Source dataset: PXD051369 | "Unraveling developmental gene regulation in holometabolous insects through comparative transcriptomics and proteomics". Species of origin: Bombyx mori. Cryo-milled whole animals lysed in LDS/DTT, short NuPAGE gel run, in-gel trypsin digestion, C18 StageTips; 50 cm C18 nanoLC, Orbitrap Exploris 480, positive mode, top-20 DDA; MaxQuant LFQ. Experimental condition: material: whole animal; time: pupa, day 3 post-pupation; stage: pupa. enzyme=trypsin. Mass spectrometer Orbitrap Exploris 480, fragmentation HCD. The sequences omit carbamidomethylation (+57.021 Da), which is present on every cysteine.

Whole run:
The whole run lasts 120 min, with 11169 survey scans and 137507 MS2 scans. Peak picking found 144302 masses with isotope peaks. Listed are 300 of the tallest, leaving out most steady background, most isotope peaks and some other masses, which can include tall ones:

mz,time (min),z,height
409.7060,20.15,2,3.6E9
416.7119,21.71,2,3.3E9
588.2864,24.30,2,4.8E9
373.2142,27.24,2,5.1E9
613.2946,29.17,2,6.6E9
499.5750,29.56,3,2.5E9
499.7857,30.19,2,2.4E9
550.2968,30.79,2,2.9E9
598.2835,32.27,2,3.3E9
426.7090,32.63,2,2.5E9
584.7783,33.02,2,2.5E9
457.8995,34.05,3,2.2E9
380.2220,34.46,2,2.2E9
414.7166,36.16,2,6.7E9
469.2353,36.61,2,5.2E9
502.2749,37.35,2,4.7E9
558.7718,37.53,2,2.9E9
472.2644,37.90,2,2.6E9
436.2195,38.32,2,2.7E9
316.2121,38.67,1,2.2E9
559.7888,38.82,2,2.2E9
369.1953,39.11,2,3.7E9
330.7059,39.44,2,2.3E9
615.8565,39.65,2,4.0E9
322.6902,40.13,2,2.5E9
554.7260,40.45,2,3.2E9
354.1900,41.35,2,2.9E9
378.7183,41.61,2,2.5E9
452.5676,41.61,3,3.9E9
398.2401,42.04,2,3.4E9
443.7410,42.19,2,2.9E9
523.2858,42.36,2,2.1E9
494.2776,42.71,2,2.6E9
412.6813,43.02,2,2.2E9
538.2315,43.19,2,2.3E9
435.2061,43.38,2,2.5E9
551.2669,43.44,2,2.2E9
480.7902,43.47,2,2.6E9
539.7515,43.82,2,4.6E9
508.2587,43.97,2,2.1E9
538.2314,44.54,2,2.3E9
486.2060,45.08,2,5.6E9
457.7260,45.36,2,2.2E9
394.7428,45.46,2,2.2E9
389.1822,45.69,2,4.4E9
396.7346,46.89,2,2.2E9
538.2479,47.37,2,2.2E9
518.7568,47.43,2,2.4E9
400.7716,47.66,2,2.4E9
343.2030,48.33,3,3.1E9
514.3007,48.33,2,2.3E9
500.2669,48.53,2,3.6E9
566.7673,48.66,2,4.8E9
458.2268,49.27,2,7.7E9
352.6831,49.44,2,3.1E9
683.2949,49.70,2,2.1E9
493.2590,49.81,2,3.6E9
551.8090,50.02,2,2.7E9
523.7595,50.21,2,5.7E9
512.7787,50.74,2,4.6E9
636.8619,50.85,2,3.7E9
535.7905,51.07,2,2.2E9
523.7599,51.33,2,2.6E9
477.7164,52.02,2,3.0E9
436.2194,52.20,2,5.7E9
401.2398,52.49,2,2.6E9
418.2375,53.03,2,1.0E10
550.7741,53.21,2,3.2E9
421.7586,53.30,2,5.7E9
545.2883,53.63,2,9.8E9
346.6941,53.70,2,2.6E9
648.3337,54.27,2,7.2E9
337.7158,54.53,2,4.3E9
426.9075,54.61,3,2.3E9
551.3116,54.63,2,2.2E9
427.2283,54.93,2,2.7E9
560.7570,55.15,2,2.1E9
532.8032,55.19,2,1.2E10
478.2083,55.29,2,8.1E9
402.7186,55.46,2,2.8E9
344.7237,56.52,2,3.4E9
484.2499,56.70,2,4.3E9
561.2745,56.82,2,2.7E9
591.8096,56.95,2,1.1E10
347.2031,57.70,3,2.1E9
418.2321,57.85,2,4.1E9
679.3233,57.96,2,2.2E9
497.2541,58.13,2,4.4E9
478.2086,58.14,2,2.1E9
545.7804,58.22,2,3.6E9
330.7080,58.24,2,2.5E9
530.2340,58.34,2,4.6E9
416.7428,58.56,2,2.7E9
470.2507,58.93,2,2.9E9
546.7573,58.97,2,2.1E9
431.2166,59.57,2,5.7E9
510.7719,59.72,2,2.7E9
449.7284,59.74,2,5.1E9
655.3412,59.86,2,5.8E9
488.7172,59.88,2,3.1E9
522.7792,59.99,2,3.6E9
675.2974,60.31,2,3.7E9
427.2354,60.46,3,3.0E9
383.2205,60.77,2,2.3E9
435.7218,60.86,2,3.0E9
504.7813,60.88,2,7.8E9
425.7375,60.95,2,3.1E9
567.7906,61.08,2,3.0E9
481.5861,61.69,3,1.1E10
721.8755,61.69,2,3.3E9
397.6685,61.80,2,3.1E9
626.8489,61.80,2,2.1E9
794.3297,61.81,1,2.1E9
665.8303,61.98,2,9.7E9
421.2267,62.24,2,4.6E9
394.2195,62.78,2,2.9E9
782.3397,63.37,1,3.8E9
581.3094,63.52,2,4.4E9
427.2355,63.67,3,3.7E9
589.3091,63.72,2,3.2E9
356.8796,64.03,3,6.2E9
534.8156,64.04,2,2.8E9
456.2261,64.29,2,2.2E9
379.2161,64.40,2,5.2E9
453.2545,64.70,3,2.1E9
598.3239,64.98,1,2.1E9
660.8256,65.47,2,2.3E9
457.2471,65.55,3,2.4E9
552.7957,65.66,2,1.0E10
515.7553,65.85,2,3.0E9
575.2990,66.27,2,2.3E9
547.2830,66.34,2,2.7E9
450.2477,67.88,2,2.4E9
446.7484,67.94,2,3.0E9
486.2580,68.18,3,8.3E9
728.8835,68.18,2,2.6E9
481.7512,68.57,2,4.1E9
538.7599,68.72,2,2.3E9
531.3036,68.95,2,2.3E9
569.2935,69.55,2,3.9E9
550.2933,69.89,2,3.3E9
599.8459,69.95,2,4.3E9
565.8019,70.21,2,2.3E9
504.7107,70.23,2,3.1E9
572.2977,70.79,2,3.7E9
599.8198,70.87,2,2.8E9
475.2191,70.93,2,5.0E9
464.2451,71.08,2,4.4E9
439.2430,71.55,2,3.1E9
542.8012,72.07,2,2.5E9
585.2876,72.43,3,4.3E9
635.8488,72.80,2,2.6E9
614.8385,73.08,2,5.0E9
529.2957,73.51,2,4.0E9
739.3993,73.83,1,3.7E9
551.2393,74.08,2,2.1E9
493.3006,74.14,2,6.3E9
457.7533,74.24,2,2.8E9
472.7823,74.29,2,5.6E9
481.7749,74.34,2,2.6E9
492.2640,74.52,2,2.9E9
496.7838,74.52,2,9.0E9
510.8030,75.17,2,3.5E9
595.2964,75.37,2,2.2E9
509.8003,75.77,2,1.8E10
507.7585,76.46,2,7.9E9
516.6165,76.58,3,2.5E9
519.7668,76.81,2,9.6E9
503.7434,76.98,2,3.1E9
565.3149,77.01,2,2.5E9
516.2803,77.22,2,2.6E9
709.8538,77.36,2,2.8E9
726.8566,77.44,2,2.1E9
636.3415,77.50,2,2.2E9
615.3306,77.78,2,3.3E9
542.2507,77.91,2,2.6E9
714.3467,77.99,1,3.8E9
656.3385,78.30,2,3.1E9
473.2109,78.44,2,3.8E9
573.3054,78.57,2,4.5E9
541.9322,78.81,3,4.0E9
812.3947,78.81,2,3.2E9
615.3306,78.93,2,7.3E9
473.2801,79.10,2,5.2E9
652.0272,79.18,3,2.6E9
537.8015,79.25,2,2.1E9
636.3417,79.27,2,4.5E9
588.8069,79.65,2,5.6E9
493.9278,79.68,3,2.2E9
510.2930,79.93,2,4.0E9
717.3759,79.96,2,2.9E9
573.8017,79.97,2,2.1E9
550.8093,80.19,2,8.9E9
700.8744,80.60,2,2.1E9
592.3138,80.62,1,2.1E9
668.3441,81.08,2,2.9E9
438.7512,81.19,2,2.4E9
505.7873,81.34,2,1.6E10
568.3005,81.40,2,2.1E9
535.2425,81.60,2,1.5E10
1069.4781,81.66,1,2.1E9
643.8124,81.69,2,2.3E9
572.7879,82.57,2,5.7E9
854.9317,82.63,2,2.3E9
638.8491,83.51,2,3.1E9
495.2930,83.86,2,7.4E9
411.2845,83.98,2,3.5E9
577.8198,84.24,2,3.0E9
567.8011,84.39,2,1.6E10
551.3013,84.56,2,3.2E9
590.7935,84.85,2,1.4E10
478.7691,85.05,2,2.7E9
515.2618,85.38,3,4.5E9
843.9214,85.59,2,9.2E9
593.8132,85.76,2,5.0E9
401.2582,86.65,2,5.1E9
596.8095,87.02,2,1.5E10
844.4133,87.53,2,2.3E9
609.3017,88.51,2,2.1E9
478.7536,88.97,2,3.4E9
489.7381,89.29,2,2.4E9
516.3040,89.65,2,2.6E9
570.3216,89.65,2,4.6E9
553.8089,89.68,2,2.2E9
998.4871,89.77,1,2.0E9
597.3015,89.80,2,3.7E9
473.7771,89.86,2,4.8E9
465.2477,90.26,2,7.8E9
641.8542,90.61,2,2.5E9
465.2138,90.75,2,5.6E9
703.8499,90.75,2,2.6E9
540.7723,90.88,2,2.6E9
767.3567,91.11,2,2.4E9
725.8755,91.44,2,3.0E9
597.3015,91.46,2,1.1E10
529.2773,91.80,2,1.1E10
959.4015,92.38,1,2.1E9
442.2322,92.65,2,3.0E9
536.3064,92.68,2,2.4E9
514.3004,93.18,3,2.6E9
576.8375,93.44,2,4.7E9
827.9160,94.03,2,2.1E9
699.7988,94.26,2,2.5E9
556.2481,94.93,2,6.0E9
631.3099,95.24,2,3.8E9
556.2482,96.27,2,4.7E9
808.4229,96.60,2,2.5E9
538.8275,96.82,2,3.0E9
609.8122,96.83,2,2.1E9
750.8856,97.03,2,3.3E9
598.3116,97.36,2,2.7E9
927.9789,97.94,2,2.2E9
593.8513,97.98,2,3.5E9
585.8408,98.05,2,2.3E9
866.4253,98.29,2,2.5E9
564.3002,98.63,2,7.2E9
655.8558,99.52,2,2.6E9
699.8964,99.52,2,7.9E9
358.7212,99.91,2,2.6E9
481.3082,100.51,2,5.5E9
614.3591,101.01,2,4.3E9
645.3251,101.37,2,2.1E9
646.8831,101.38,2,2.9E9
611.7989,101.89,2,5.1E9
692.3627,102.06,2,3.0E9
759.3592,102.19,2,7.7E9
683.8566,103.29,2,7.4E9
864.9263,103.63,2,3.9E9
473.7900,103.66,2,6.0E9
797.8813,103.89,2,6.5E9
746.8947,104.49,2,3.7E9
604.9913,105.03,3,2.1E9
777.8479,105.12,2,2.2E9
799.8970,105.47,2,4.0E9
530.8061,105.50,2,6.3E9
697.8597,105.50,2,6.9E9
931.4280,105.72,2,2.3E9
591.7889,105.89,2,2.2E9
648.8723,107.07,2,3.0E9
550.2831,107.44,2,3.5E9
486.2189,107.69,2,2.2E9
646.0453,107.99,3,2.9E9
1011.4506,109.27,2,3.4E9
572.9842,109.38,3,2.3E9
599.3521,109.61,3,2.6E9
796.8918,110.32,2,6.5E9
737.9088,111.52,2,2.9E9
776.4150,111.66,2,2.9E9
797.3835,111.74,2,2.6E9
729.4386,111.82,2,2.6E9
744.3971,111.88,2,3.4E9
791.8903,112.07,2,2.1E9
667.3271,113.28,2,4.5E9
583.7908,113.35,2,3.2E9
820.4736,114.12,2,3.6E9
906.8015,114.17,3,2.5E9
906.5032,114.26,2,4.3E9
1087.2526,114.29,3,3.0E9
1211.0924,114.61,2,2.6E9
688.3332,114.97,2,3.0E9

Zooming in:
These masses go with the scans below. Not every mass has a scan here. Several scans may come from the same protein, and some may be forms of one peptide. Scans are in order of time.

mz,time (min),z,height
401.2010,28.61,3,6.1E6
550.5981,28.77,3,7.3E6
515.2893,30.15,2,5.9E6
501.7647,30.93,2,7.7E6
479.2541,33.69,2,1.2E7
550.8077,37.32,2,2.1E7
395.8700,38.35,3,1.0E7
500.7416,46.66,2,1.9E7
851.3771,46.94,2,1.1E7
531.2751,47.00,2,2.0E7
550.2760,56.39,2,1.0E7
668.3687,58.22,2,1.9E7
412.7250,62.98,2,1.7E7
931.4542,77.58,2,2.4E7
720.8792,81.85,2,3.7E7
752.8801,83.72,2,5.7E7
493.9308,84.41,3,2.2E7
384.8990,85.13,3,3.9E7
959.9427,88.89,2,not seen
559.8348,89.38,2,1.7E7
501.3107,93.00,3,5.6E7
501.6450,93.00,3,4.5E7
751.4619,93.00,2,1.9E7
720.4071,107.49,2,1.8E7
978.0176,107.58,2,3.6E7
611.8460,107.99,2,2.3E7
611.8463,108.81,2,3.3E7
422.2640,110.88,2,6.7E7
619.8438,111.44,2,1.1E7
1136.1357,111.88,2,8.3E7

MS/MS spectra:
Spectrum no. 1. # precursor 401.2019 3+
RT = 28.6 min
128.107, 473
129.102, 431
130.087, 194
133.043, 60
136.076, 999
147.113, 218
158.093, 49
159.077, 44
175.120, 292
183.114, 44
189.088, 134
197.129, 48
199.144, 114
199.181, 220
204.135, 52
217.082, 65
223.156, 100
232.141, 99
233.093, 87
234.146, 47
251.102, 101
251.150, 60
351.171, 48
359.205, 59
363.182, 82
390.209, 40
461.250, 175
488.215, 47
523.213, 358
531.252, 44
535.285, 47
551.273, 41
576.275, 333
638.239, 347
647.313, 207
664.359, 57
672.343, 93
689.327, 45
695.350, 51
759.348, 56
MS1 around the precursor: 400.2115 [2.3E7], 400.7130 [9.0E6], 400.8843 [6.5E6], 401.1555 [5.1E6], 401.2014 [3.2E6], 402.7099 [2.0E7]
Likeliest peptide: IISEDGHVM[+15.9949]GK - 90%
Marked peaks: 147.113: y1, 204.135: y2, 351.171: y3, 759.348: y7, 488.215: y9^2, 129.102: y1-H2O, 130.087: y1-NH3, 695.350: y7-CH4SO, 199.181: a2

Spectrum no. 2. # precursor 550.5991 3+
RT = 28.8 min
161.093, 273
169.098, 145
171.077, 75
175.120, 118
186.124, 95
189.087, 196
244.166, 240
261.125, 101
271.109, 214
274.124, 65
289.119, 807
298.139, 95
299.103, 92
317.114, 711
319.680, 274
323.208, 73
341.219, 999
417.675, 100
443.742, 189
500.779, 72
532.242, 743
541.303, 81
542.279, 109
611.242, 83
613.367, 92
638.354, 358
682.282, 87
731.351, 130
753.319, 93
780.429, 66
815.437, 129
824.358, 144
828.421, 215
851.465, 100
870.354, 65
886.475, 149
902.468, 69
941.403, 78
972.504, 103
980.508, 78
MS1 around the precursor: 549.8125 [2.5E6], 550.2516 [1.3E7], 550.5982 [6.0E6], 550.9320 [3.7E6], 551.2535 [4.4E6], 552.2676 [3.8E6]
Likeliest peptide: STTENHEAAAPAEPPK - 99%
Marked peaks: 244.166: y2, 341.219: y3, 541.303: y5, 638.354: y6, 319.680: y6^2, 780.429: y8, 851.465: y9, 980.508: y10, 731.351: y14^2, 189.087: b2, 870.354: b8, 941.403: b9, 323.208: y3-H2O, 171.077: b2-H2O, 161.093: a2, 298.139: internal PAE

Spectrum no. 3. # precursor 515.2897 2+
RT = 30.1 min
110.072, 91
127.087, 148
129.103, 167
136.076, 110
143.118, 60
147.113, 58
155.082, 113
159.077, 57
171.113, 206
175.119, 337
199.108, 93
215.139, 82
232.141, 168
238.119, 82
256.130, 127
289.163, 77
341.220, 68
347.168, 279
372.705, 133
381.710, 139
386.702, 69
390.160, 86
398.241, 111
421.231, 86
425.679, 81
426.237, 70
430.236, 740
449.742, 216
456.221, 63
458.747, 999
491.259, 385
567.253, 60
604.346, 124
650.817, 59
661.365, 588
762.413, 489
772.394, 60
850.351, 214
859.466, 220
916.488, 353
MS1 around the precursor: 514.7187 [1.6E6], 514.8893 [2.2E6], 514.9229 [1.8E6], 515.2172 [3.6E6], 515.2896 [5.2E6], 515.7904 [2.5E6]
Likeliest peptide: GPLTGIASWK - 99%
Marked peaks: 147.113: y1, 491.259: y4, 604.346: y5, 661.365: y6, 762.413: y7, 381.710: y7^2, 155.082: b2, 426.237: b5, 129.103: y1-H2O, 372.705: y7-H2O^2, 127.087: a2, 398.241: a5

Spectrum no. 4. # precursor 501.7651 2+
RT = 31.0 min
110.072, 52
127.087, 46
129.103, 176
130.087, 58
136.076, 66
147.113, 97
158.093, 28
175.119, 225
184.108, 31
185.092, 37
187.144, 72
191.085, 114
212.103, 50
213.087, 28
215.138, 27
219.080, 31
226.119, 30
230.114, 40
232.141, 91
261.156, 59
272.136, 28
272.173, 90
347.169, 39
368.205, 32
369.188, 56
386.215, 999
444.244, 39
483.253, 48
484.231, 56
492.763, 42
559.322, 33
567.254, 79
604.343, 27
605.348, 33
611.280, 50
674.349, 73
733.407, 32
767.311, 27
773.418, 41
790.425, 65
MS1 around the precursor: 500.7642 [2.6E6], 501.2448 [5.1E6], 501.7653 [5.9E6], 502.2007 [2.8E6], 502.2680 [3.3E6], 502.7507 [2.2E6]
Likeliest peptide: QTVDANINK - 99%
Marked peaks: 147.113: y1, 261.156: y2, 559.322: y5, 674.349: y6, 773.418: y7, 230.114: b2, 129.103: y1-H2O, 130.087: y1-NH3, 212.103: b2-H2O, 213.087: b2-NH3, 611.280: b6-H2O, 492.763: precursor-H2O^2

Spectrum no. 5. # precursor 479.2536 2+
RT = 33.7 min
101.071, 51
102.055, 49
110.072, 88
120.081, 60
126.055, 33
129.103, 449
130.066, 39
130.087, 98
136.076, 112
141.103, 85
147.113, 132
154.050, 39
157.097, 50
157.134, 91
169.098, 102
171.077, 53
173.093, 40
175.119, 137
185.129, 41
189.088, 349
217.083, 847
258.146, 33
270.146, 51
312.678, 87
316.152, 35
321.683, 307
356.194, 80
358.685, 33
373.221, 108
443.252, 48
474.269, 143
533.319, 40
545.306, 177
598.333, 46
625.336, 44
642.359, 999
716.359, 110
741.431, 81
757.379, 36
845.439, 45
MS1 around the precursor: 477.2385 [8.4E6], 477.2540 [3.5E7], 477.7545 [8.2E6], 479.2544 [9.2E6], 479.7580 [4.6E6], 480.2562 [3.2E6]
Likeliest peptide: SEVPATPTR - 99%
Marked peaks: 175.119: y1, 373.221: y3, 474.269: y4, 545.306: y5, 642.359: y6, 321.683: y6^2, 741.431: y7, 217.083: b2, 316.152: b3, 356.194: y3-NH3, 625.336: y6-NH3, 312.678: y6-H2O^2, 189.088: a2, 141.103: internal PA-CO, 169.098: internal PA, 173.093: internal AT, 270.146: internal PAT, 102.055: imm E

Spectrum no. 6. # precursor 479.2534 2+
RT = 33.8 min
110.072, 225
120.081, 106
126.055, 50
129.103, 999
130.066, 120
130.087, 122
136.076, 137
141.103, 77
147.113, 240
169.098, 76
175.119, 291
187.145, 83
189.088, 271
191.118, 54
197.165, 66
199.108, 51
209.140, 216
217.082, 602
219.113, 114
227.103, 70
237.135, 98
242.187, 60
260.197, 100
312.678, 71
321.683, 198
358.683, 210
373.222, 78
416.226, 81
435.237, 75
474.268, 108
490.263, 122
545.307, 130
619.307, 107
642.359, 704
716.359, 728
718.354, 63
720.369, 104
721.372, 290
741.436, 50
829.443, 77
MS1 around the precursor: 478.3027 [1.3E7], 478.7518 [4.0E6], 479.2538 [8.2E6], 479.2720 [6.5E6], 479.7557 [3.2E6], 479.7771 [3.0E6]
The same precursor as scan 5 and at about the same time. The peaks in common include that scan's b2, y1, y3, y4, y5, y6 and y6^2.
Likeliest peptide: SEVPATPTR - 99%
Marked peaks: 175.119: y1, 373.222: y3, 474.268: y4, 545.307: y5, 642.359: y6, 321.683: y6^2, 217.082: b2, 312.678: y6-H2O^2, 189.088: a2
Another precursor seems to contribute: KLPEVSER/2 at m/z 479.27, with 242.187: b2, 490.263: y4, 619.307: y5, 716.359: y6, 829.443: y7

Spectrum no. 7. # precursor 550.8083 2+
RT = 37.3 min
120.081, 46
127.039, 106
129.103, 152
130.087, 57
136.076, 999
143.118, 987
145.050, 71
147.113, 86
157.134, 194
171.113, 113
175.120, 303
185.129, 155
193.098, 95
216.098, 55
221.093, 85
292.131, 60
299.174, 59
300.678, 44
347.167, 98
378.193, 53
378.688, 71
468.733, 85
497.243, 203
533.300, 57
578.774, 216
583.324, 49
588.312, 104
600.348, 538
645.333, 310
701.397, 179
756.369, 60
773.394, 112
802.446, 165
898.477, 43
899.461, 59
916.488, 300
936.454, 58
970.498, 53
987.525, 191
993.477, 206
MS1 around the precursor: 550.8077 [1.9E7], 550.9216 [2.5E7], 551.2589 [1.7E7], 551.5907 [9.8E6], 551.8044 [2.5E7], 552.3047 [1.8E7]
Likeliest peptide: IANTTPNTIR - 99%
Marked peaks: 175.120: y1, 600.348: y5, 300.678: y5^2, 701.397: y6, 802.446: y7, 916.488: y8, 987.525: y9, 185.129: b2, 299.174: b3, 583.324: y5-NH3, 898.477: y8-H2O, 899.461: y8-NH3, 970.498: y9-NH3, 157.134: a2

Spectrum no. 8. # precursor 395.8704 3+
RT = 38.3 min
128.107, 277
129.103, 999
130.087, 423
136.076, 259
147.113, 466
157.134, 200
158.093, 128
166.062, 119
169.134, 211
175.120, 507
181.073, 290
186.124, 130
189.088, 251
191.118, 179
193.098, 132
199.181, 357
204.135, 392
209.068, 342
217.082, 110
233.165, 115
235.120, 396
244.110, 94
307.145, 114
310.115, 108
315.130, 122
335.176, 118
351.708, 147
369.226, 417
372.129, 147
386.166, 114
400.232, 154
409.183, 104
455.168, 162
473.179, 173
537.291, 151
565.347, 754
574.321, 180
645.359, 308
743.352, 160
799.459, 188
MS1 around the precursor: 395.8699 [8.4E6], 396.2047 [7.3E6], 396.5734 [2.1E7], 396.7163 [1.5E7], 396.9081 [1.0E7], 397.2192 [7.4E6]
Compared with scan 1, this peptide measures about 15.99 Da lighter. The peaks in common include scan 1's y1 and y2. Moved by the same mass: that scan's y3 to 335.176, y7 to 743.352.
Likeliest peptide: IISEDGHVMGK - 90%
Marked peaks: 147.113: y1, 204.135: y2, 335.176: y3, 743.352: y7, 129.103: y1-H2O, 130.087: y1-NH3, 186.124: y2-H2O, 199.181: a2

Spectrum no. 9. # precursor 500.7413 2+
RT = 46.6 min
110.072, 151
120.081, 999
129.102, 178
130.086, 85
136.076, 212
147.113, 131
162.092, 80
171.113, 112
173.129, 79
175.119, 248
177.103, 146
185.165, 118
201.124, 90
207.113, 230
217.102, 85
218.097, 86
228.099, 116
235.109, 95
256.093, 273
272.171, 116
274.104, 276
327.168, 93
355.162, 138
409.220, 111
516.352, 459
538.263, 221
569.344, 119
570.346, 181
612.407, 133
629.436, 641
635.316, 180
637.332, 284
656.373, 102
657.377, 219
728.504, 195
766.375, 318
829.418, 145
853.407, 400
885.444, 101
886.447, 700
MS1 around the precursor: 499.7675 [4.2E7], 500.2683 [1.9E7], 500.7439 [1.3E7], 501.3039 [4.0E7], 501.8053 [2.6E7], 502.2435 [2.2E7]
Likeliest peptide: FSEVEAYR - 99%
Marked peaks: 175.119: y1, 409.220: y3, 538.263: y4, 637.332: y5, 766.375: y6, 853.407: y7, 235.109: b2, 207.113: a2, 120.081: imm F, 136.076: imm Y

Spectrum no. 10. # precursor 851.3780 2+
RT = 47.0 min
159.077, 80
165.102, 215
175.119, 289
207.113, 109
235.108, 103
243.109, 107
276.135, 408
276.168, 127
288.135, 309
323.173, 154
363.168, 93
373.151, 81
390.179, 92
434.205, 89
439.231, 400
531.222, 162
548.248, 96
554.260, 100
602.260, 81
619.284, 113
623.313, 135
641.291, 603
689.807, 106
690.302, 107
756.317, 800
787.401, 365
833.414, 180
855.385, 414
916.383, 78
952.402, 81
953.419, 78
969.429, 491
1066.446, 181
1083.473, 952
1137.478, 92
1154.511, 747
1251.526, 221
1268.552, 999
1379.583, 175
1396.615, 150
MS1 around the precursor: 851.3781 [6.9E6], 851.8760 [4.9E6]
Likeliest peptide: ASFQNANNVDSDYTR - 99%
Marked peaks: 175.119: y1, 276.168: y2, 439.231: y3, 554.260: y4, 641.291: y5, 756.317: y6, 855.385: y7, 969.429: y8, 1083.473: y9, 1154.511: y10, 1268.552: y11, 1396.615: y12, 159.077: b2, 434.205: b4, 548.248: b5, 619.284: b6, 952.402: y8-NH3, 1066.446: y9-NH3, 1137.478: y10-NH3, 1251.526: y11-NH3, 1379.583: y12-NH3, 689.807: y12-H2O^2, 690.302: y12-NH3^2, 288.135: b3-H2O, 531.222: b5-NH3, 602.260: b6-NH3, 207.113: internal SF-CO, 235.108: internal SF, 243.109: internal QN, 276.135: internal FQ, 363.168: internal SFQ, 390.179: internal FQN

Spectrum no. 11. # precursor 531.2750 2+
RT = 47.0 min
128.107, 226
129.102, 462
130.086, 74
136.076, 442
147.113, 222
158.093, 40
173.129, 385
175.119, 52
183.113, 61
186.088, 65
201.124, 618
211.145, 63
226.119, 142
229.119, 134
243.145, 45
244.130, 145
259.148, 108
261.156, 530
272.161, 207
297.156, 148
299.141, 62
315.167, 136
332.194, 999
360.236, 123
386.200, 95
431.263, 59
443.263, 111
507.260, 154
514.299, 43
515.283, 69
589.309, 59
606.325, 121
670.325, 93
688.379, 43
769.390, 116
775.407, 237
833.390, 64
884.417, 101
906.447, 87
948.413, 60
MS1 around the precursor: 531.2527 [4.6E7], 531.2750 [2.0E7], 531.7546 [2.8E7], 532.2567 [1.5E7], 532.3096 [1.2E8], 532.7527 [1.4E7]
Likeliest peptide: not identified

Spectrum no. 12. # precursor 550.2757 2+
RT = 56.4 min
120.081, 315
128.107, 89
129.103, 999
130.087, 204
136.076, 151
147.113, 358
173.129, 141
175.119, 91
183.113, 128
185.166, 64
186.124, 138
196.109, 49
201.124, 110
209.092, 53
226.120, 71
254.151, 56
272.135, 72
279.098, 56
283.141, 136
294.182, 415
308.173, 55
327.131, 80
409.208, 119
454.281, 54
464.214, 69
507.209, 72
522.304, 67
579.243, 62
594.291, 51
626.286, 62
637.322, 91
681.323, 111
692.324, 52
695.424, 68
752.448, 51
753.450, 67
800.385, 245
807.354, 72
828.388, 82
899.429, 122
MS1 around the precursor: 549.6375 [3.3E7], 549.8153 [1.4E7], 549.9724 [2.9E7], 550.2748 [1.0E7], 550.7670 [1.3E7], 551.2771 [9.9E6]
Likeliest peptide: VTAFSGQFDK - 99%
Marked peaks: 147.113: y1, 409.208: y3, 594.291: y5, 681.323: y6, 828.388: y7, 899.429: y8, 201.124: b2, 129.103: y1-H2O, 130.087: y1-NH3, 183.113: b2-H2O, 254.151: b3-H2O, 173.129: a2, 120.081: imm F

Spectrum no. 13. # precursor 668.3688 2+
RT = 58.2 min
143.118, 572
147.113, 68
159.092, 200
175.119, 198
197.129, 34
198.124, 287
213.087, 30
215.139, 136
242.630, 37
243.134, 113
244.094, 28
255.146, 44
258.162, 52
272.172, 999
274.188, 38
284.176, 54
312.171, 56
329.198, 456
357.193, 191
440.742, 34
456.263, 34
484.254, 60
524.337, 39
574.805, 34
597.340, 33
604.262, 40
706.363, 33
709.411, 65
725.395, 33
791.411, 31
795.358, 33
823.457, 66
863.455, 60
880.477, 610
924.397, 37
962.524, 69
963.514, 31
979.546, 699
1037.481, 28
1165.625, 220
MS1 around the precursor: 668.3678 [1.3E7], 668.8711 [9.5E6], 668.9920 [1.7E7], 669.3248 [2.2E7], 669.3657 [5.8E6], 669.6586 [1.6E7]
Likeliest peptide: none found

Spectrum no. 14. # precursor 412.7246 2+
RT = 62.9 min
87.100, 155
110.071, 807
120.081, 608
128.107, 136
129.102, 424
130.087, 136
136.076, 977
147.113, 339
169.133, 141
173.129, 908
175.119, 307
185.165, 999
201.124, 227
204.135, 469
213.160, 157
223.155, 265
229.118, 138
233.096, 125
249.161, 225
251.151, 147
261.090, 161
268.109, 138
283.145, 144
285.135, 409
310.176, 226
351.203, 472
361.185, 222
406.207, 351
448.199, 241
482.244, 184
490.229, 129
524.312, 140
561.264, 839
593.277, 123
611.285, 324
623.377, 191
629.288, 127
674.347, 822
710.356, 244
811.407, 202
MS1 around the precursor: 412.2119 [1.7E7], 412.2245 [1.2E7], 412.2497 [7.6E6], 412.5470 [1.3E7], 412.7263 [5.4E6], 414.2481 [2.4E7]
Likeliest peptide: LVEMFGK picked at isotope +1 - 99%
Marked peaks: 147.113: y1, 204.135: y2, 351.203: y3, 482.244: y4, 611.285: y5, 710.356: y6, 213.160: b2, 129.102: y1-H2O, 130.087: y1-NH3, 593.277: y5-H2O, 185.165: a2, 120.081: imm F

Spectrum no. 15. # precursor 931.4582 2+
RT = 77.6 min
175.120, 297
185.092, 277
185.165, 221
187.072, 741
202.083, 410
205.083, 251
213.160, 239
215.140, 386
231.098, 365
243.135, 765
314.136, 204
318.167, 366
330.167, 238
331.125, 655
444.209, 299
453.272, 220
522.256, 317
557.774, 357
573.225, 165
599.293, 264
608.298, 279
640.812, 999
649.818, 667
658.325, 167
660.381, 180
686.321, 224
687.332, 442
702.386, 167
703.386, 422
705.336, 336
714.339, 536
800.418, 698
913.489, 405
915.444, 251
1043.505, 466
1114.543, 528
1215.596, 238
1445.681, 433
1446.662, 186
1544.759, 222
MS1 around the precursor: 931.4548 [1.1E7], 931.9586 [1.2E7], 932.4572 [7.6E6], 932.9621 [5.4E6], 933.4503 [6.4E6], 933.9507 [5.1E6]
Likeliest peptide: SNELKDIN[+0.9840]GAATTEVLEG - 99%
Marked peaks: 205.083: y2, 318.167: y3, 202.083: b2, 331.125: b3, 444.209: b4, 687.332: b6, 800.418: b7, 915.444: b8, 1043.505: b10, 522.256: b10^2, 1114.543: b11, 557.774: b11^2, 1215.596: b12, 608.298: b12^2, 1445.681: b14, 1544.759: b15, 187.072: y2-H2O, 599.293: b12-H2O^2, 649.818: b13-H2O^2, 714.339: b14-H2O^2, 185.165: internal VL-CO, 213.160: internal VL, 215.140: internal EL-CO, 231.098: internal TE, 243.135: internal EL, 330.167: internal TEV

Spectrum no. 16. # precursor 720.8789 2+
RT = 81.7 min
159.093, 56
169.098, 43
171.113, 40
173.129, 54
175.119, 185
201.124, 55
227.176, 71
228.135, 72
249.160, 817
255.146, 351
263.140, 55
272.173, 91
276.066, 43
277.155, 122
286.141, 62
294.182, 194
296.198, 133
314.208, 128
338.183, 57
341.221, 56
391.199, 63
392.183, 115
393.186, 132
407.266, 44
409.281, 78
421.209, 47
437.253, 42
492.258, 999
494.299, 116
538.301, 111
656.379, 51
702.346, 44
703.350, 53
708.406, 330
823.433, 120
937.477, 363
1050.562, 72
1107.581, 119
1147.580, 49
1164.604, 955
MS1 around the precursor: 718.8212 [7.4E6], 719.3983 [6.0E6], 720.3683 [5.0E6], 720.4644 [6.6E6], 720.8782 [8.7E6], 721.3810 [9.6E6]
Likeliest peptide: YIGGINDGLTVYR - 99%
Marked peaks: 175.119: y1, 338.183: y2, 437.253: y3, 538.301: y4, 708.406: y6, 823.433: y7, 937.477: y8, 1050.562: y9, 1107.581: y10, 1164.604: y11, 277.155: b2, 391.199: b4, 1147.580: y11-NH3, 249.160: a2, 171.113: internal IG, 173.129: internal TV-CO, 201.124: internal TV, 228.135: internal IN, 263.140: internal VY, 286.141: internal DGL, 296.198: internal LTV-H2O, 314.208: internal LTV, 341.221: internal IGGI

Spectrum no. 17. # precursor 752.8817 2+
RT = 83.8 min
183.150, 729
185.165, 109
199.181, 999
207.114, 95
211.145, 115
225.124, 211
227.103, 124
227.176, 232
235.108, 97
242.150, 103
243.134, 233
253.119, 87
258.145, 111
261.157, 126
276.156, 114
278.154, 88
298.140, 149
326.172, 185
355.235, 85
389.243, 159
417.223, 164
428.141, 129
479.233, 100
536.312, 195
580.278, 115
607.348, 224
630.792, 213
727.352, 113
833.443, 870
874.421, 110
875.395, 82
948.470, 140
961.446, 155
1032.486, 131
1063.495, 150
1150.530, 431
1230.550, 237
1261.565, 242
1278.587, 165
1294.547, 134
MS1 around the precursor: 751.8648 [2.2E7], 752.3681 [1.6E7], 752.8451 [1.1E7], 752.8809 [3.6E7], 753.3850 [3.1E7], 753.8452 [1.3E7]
Likeliest peptide: LIQSDDPEAFLEK - 99%
Marked peaks: 276.156: y2, 389.243: y3, 536.312: y4, 607.348: y5, 833.443: y7, 417.223: y7^2, 948.470: y8, 1063.495: y9, 1150.530: y10, 1278.587: y11, 227.176: b2, 355.235: b3, 258.145: y2-H2O, 1261.565: y11-NH3, 630.792: y11-H2O^2, 199.181: a2, 225.124: internal LE-H2O, 227.103: internal PE, 242.150: internal IQ, 243.134: internal LE, 298.140: internal PEA

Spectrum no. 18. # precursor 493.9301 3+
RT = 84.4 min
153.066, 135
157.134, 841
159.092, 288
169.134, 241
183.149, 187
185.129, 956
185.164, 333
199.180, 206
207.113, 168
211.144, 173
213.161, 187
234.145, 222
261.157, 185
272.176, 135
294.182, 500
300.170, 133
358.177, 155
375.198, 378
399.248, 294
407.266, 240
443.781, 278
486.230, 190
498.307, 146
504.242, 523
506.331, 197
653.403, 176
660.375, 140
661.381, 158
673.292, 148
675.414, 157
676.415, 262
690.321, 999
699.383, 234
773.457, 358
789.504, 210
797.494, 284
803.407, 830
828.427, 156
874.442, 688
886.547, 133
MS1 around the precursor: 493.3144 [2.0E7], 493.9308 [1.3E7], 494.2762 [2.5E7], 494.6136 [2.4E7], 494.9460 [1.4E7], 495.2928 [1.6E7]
Likeliest peptide: IMQAFLDKFNPR - 35%
Marked peaks: 272.176: y2, 661.381: y5

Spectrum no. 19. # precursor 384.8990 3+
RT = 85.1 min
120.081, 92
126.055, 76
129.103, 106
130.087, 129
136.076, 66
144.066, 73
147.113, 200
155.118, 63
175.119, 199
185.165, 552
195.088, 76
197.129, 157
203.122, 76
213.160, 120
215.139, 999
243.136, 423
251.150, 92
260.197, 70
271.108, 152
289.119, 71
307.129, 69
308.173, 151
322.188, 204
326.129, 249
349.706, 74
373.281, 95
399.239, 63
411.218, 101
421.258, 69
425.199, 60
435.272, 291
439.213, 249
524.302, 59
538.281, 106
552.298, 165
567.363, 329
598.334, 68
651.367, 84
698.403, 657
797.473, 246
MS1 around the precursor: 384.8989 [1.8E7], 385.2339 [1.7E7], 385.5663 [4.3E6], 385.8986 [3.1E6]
Likeliest peptide: LELVMGHLLK - 99%
Marked peaks: 147.113: y1, 260.197: y2, 373.281: y3, 567.363: y5, 698.403: y6, 349.706: y6^2, 797.473: y7, 399.239: y7^2, 243.136: b2, 129.103: y1-H2O, 130.087: y1-NH3, 215.139: a2, 185.165: internal LV-CO, 195.088: internal GH, 213.160: internal LV, 251.150: internal HL, 308.173: internal GHL, 326.129: internal MGH, 421.258: internal GHLL, 425.199: internal VMGH, 439.213: internal MGHL

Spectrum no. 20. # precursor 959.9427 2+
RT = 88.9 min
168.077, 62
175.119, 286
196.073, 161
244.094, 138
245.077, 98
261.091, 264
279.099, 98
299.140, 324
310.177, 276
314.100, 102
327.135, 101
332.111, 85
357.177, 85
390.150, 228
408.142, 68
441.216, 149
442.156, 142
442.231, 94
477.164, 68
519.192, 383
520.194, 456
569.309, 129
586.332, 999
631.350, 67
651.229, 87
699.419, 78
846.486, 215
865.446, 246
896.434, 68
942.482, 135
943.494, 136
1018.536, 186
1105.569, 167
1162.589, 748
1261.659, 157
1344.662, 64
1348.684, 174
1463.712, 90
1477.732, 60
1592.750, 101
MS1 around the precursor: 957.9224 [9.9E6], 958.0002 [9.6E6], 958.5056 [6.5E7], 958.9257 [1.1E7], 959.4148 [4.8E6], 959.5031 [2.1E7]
Likeliest peptide: YYDESVGSGDFIPLNSR - 99%
Marked peaks: 175.119: y1, 586.332: y5, 699.419: y6, 846.486: y7, 1018.536: y9, 1105.569: y10, 1162.589: y11, 1261.659: y12, 1348.684: y13, 1477.732: y14, 1592.750: y15, 327.135: b2, 569.309: y5-NH3, 943.494: y8-H2O, 299.140: a2, 245.077: internal DE, 279.099: internal YD, 314.100: internal DES-H2O, 332.111: internal DES, 408.142: internal YDE

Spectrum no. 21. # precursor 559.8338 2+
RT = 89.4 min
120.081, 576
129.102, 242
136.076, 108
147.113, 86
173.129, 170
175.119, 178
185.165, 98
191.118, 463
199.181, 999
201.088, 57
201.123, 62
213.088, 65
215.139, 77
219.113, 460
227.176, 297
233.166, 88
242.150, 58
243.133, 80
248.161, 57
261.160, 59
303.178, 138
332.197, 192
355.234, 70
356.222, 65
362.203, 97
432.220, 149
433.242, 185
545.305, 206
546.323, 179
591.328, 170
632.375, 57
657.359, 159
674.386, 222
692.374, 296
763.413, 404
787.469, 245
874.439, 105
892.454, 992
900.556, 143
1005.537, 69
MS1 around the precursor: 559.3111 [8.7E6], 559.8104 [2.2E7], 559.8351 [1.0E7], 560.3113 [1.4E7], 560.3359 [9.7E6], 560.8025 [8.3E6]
Likeliest peptide: AFLIQLANTK - 99%
Marked peaks: 147.113: y1, 248.161: y2, 362.203: y3, 433.242: y4, 546.323: y5, 674.386: y6, 787.469: y7, 900.556: y8, 219.113: b2, 332.197: b3, 129.102: y1-H2O, 657.359: y6-NH3, 191.118: a2, 355.234: internal LIQ, 120.081: imm F

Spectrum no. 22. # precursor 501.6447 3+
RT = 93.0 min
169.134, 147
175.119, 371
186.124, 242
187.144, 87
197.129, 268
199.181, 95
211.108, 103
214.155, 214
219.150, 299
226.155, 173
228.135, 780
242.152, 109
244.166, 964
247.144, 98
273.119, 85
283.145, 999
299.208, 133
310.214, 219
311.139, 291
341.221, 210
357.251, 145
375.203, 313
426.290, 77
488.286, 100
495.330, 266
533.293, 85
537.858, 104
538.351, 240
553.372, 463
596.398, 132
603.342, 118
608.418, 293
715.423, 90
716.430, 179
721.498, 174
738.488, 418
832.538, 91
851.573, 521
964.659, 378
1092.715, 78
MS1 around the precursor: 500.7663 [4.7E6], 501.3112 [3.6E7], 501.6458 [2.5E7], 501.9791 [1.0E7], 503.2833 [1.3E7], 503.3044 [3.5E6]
Likeliest peptide: YFVQILGKPVLPK picked at isotope +1 - 99%
Marked peaks: 244.166: y2, 357.251: y3, 553.372: y5, 738.488: y7, 851.573: y8, 426.290: y8^2, 964.659: y9, 1092.715: y10, 596.398: y11^2, 311.139: b2, 226.155: y2-H2O, 538.351: y10-NH3^2, 283.145: a2, 169.134: internal PV-CO, 186.124: internal GK, 197.129: internal PV, 214.155: internal QI-CO, 219.150: internal FV-CO, 228.135: internal VQ, 242.152: internal QI, 247.144: internal FV, 299.208: internal LGK, 310.214: internal PVL, 341.221: internal VQI, 375.203: internal FVQ, 488.286: internal FVQI

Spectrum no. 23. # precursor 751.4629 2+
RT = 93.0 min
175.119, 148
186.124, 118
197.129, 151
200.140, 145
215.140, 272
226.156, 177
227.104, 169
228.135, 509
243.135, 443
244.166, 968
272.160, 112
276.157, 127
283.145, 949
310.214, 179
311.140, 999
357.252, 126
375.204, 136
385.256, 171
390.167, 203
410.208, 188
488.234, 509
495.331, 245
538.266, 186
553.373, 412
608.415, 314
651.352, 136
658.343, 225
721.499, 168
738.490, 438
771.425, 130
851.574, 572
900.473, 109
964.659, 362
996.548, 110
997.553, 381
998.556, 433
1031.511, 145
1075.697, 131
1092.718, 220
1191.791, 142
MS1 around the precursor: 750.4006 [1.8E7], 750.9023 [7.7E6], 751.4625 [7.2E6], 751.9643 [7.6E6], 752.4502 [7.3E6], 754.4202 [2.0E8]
Likeliest peptide: YFVQILGKPVLPK - 99%
Marked peaks: 244.166: y2, 357.252: y3, 553.373: y5, 738.490: y7, 851.574: y8, 964.659: y9, 1092.718: y10, 1191.791: y11, 311.140: b2, 410.208: b3, 538.266: b4, 651.352: b5, 226.156: y2-H2O, 1075.697: y10-NH3, 283.145: a2, 186.124: internal GK, 197.129: internal PV, 200.140: internal VQ-CO, 228.135: internal VQ, 310.214: internal PVL, 375.204: internal FVQ

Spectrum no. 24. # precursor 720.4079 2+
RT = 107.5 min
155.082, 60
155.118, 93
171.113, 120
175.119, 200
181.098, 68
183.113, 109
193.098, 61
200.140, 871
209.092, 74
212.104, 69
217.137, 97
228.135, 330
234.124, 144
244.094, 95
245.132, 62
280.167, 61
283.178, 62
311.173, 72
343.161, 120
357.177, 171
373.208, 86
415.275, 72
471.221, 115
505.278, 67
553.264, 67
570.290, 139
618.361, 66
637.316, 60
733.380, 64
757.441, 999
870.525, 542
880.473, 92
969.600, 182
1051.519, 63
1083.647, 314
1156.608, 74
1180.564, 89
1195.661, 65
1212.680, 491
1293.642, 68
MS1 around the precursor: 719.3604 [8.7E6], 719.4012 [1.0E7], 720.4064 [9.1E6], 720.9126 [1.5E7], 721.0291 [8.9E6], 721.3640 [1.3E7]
Likeliest peptide: NIENVLPQLMIR - 99%
Marked peaks: 175.119: y1, 757.441: y6, 870.525: y7, 969.600: y8, 1083.647: y9, 1212.680: y10, 228.135: b2, 357.177: b3, 471.221: b4, 570.290: b5, 1195.661: y10-NH3, 553.264: b5-NH3, 200.140: a2, 217.137: internal LM-CO, 244.094: internal EN, 245.132: internal LM, 343.161: internal ENV
Another precursor seems to contribute: NFELNIHLEGNFDLTGATR/3 at m/z 721.03, with 505.278: y5, 618.361: y6, 1051.519: y10, 1180.564: y11, 1293.642: y12

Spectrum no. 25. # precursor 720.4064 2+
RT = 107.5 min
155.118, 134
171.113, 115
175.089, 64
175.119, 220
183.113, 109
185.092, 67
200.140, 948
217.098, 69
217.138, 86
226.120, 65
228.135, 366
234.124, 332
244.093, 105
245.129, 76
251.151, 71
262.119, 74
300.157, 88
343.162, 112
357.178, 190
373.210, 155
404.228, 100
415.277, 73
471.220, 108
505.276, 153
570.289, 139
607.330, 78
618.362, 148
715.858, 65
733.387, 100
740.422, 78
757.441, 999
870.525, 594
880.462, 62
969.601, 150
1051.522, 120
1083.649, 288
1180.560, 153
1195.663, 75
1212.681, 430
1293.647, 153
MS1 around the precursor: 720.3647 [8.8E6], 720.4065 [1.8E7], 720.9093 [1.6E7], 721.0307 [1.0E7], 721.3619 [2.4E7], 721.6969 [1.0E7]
Same precursor as scan 24 and at about the same time. Recurring here: scan 24's b3, b4, b5, y1, y6, y7, y8 and y10.
Likeliest peptide: NIENVLPQLMIR - 99%
Marked peaks: 175.119: y1, 757.441: y6, 870.525: y7, 969.601: y8, 1212.681: y10, 228.135: b2, 357.178: b3, 471.220: b4, 570.289: b5, 740.422: y6-NH3, 1195.663: y10-NH3, 200.140: a2, 226.120: internal PQ, 244.093: internal EN, 343.162: internal ENV
Another precursor seems to contribute: NFELNIHLEGNFDLTGATR/3 at m/z 721.03, with 262.119: b2, 404.228: y4, 505.276: y5, 618.362: y6, 733.387: y7, 1051.522: y10, 1180.560: y11, 1293.647: y12

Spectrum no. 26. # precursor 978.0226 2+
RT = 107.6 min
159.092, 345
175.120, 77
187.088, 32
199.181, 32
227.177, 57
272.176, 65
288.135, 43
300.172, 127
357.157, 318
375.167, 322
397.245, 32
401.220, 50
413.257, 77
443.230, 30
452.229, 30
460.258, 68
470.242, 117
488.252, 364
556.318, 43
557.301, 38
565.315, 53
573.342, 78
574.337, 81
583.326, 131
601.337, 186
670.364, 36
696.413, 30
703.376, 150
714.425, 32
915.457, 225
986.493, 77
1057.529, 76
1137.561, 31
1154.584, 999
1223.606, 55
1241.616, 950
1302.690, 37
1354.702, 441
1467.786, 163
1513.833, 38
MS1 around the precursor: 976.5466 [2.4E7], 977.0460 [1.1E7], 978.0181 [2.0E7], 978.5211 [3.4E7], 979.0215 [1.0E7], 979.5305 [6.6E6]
Likeliest peptide: STWLLISPAAPDEAGSLAR - 75%
Marked peaks: 175.120: y1, 574.337: y6, 703.376: y7, 915.457: y9, 986.493: y10, 1057.529: y11, 1154.584: y12, 1241.616: y13, 1354.702: y14, 1467.786: y15, 375.167: b3, 488.252: b4, 601.337: b5, 714.425: b6, 556.318: y6-H2O, 557.301: y6-NH3, 1137.561: y12-NH3, 1223.606: y13-H2O, 357.157: b3-H2O, 470.242: b4-H2O, 583.326: b5-H2O, 696.413: b6-H2O, 460.258: a4, 573.342: a5, 199.181: internal LL-CO, 227.177: internal LL, 272.176: internal WL-CO, 288.135: internal TW, 300.172: internal WL, 401.220: internal TWL, 413.257: internal WLL, 159.092: imm W

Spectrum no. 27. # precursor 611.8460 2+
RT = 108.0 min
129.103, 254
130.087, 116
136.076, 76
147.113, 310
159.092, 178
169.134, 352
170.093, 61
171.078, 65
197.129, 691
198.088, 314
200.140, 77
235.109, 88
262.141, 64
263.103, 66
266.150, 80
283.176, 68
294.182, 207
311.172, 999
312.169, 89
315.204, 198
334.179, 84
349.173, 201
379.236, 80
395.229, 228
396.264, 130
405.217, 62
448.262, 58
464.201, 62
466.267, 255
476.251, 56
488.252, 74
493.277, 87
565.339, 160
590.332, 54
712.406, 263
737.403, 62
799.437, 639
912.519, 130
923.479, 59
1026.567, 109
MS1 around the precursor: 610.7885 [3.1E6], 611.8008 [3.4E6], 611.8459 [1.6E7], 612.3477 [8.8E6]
Likeliest peptide: [+26.0157]-LGNISFVATFK - 90%
Marked peaks: 147.113: y1, 294.182: y2, 395.229: y3, 466.267: y4, 565.339: y5, 712.406: y6, 799.437: y7, 912.519: y8, 1026.567: y9, 197.129: b2, 311.172: b3, 129.103: y1-H2O, 130.087: y1-NH3, 493.277: b5-H2O, 169.134: a2, 235.109: internal SF, 334.179: internal SFV, 405.217: internal SFVA

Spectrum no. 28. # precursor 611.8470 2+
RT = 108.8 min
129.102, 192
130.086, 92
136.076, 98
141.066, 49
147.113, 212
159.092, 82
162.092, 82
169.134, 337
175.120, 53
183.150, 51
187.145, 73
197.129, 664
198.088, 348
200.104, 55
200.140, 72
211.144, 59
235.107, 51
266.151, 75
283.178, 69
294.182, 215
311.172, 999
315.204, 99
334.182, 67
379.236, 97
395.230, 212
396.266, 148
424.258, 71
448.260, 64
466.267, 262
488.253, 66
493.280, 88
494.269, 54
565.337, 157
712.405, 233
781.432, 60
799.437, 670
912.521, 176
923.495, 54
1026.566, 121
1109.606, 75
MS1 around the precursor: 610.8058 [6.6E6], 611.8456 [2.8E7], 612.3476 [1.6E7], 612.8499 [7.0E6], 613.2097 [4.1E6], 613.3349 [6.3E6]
The same precursor as scan 27. Recurring here: that scan's y2, y3, y4, y5, y6, y7, y8 and y9.
Likeliest peptide: [+26.0157]-LGNISFVATFK - 85%
Marked peaks: 147.113: y1, 294.182: y2, 395.230: y3, 466.267: y4, 565.337: y5, 712.405: y6, 799.437: y7, 912.521: y8, 1026.566: y9, 197.129: b2, 311.172: b3, 424.258: b4, 129.102: y1-H2O, 130.086: y1-NH3, 448.260: y4-H2O, 781.432: y7-H2O, 493.280: b5-H2O, 169.134: a2, 283.178: a3, 235.107: internal SF

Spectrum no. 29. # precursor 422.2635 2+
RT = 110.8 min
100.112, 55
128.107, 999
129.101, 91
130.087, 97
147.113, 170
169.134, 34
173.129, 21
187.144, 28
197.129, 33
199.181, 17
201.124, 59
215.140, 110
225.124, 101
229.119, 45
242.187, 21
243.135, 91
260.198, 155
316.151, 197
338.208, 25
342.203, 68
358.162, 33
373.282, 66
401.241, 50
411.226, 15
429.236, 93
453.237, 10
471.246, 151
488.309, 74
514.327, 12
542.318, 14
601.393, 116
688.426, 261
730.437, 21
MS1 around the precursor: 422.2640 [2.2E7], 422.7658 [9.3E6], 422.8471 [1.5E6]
Likeliest peptide: ELIDLIK - 70%; else LELDLLK - 20%
Marked peaks (top candidate): 147.113: y1, 260.198: y2, 373.282: y3, 488.309: y4, 601.393: y5, 243.135: b2, 471.246: b4, 129.101: y1-H2O, 130.087: y1-NH3, 242.187: y2-H2O, 225.124: b2-H2O, 338.208: b3-H2O, 453.237: b4-H2O, 215.140: a2, 342.203: internal LID

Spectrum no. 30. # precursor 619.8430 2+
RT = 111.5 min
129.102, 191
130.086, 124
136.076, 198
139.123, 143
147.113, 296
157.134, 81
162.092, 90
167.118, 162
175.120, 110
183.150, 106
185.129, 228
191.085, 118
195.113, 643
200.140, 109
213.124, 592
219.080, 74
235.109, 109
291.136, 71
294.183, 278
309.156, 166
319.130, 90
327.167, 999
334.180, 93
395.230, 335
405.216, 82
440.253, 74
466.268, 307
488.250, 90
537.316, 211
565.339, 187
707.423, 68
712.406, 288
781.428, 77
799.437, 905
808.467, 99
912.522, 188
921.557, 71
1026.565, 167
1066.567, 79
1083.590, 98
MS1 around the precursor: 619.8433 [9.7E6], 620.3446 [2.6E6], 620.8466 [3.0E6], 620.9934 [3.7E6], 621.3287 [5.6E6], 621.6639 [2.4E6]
Against scan 28, the neutral mass is about 15.99 Da heavier. Shared peaks include scan 28's y2, y3, y4, y5, y6, y7, y8 and y9. Shifted by that mass: that scan's b2 to 213.124, b3 to 327.167, b4 to 440.253.
Likeliest peptide: [+42.0106]-LGNISFVATFK - 85%
Marked peaks: 147.113: y1, 294.183: y2, 395.230: y3, 466.268: y4, 565.339: y5, 712.406: y6, 799.437: y7, 912.522: y8, 1026.565: y9, 1083.590: y10, 213.124: b2, 327.167: b3, 440.253: b4, 129.102: y1-H2O, 130.086: y1-NH3, 781.428: y7-H2O, 1066.567: y10-NH3, 195.113: b2-H2O, 309.156: b3-H2O, 185.129: a2, 235.109: internal SF, 334.180: internal SFV, 405.216: internal SFVA

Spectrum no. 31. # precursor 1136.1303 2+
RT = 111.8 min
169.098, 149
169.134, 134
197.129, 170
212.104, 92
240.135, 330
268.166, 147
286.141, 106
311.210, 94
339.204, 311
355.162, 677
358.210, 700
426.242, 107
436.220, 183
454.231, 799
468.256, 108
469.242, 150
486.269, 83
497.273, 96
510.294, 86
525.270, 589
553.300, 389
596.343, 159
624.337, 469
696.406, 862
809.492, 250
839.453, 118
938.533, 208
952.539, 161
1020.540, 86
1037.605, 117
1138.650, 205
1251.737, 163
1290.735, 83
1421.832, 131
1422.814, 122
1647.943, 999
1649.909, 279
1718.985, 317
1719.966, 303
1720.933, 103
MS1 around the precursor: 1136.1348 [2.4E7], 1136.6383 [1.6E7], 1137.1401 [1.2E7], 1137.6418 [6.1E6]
Likeliest peptide: VPAADVAPEGLLTVELPIQPNK - 99%
Marked peaks: 358.210: y3, 486.269: y4, 696.406: y6, 809.492: y7, 938.533: y8, 1037.605: y9, 1138.650: y10, 1251.737: y11, 1421.832: y13, 1647.943: y15, 1718.985: y16, 197.129: b2, 268.166: b3, 339.204: b4, 454.231: b5, 553.300: b6, 624.337: b7, 1020.540: b11, 468.256: y4-H2O, 469.242: y4-NH3, 436.220: b5-H2O, 169.134: a2, 311.210: a4, 596.343: a7, 169.098: internal PA, 212.104: internal PN, 240.135: internal PAA, 286.141: internal ADV, 355.162: internal PAAD, 510.294: internal PEGLL, 525.270: internal PAADVA

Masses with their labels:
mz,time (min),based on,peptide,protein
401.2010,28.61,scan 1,IISEDGHVM[+15.9949]GK,Uncharacterized protein (A0A8R2HTL0)
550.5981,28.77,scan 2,STTENHEAAAPAEPPK,Uncharacterized protein (A0A8R2HTL0)
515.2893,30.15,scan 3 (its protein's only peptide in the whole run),GPLTGIASWK,tRNA-dihydrouridine(16/17) synthase [NAD(P)(+)]-like (A0A8R1WLS9) (rests on one peptide)
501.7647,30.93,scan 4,QTVDANINK,Uncharacterized protein (A0A8R2HTL0)
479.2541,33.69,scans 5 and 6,SEVPATPTR,Uncharacterized protein (A0A8R2HTL0)
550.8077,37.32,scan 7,IANTTPNTIR,Uncharacterized protein (A0A8R2HTL0)
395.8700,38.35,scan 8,IISEDGHVMGK,Uncharacterized protein (A0A8R2HTL0)
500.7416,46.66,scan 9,FSEVEAYR,Uncharacterized protein (A0A8R2HTL0)
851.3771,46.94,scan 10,ASFQNANNVDSDYTR,Uncharacterized protein (A0A8R2HTL0)
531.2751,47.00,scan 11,no label,-
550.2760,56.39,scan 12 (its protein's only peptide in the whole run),VTAFSGQFDK,Costars domain-containing protein (A0A8R2C7L9) (rests on one peptide)
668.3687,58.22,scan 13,no label,-
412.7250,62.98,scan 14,LVEMFGK picked at isotope +1,Uncharacterized protein (A0A8R2HTL0)
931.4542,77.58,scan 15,SNELKDIN[+0.9840]GAATTEVLEG,protein-glutamine gamma-glutamyltransferase (A0A8R2R716)
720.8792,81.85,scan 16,YIGGINDGLTVYR,Uncharacterized protein (A0A8R2HTL0)
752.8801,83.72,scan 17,LIQSDDPEAFLEK,Uncharacterized protein (A0A8R2HTL0)
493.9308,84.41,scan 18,IMQAFLDKFNPR (only a guess),"Uncharacterized protein (A0A8R2HTL0), if the peptide is right"
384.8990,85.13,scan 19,LELVMGHLLK,Uncharacterized protein (A0A8R2HTL0)
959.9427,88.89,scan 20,YYDESVGSGDFIPLNSR,Uncharacterized protein (A0A8R2HTL0)
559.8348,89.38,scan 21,AFLIQLANTK,Uncharacterized protein (A0A8R2HTL0)
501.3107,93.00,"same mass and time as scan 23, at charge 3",YFVQILGKPVLPK,Uncharacterized protein (A0A8R2HTL0)
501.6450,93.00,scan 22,YFVQILGKPVLPK picked at isotope +1,Uncharacterized protein (A0A8R2HTL0)
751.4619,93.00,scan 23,YFVQILGKPVLPK,Uncharacterized protein (A0A8R2HTL0)
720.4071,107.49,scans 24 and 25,NIENVLPQLMIR,Uncharacterized protein (A0A8R2HTL0)
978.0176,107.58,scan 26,STWLLISPAAPDEAGSLAR (uncertain),-
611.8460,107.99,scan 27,[+26.0157]-LGNISFVATFK,protein-glutamine gamma-glutamyltransferase (A0A8R2R716)
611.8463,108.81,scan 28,[+26.0157]-LGNISFVATFK,protein-glutamine gamma-glutamyltransferase (A0A8R2R716)
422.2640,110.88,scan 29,ELIDLIK (uncertain),-
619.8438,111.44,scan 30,[+42.0106]-LGNISFVATFK,protein-glutamine gamma-glutamyltransferase (A0A8R2R716)
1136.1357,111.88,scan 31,VPAADVAPEGLLTVELPIQPNK,protein-glutamine gamma-glutamyltransferase (A0A8R2R716)

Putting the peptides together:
- Scans 1, 2, 4, 5, 6, 7, 8, 9, 10, 14, 16, 17, 19, 20, 21, 22, 23, 24 and 25: 15 peptides of Uncharacterized protein (A0A8R2HTL0). These scans cover residues 78-109, 236-245, 251-258, 286-298, 329-341, 351-357, 406-417, 437-446, 464-492, 531-541, 615-623, 804-812 and 817-826 of its 840 residues. Scan 18 may belong here too.
- Scans 15, 27, 28, 30 and 31: 3 peptides of protein-glutamine gamma-glutamyltransferase (A0A8R2R716). These scans cover residues 648-698 of its 698 residues.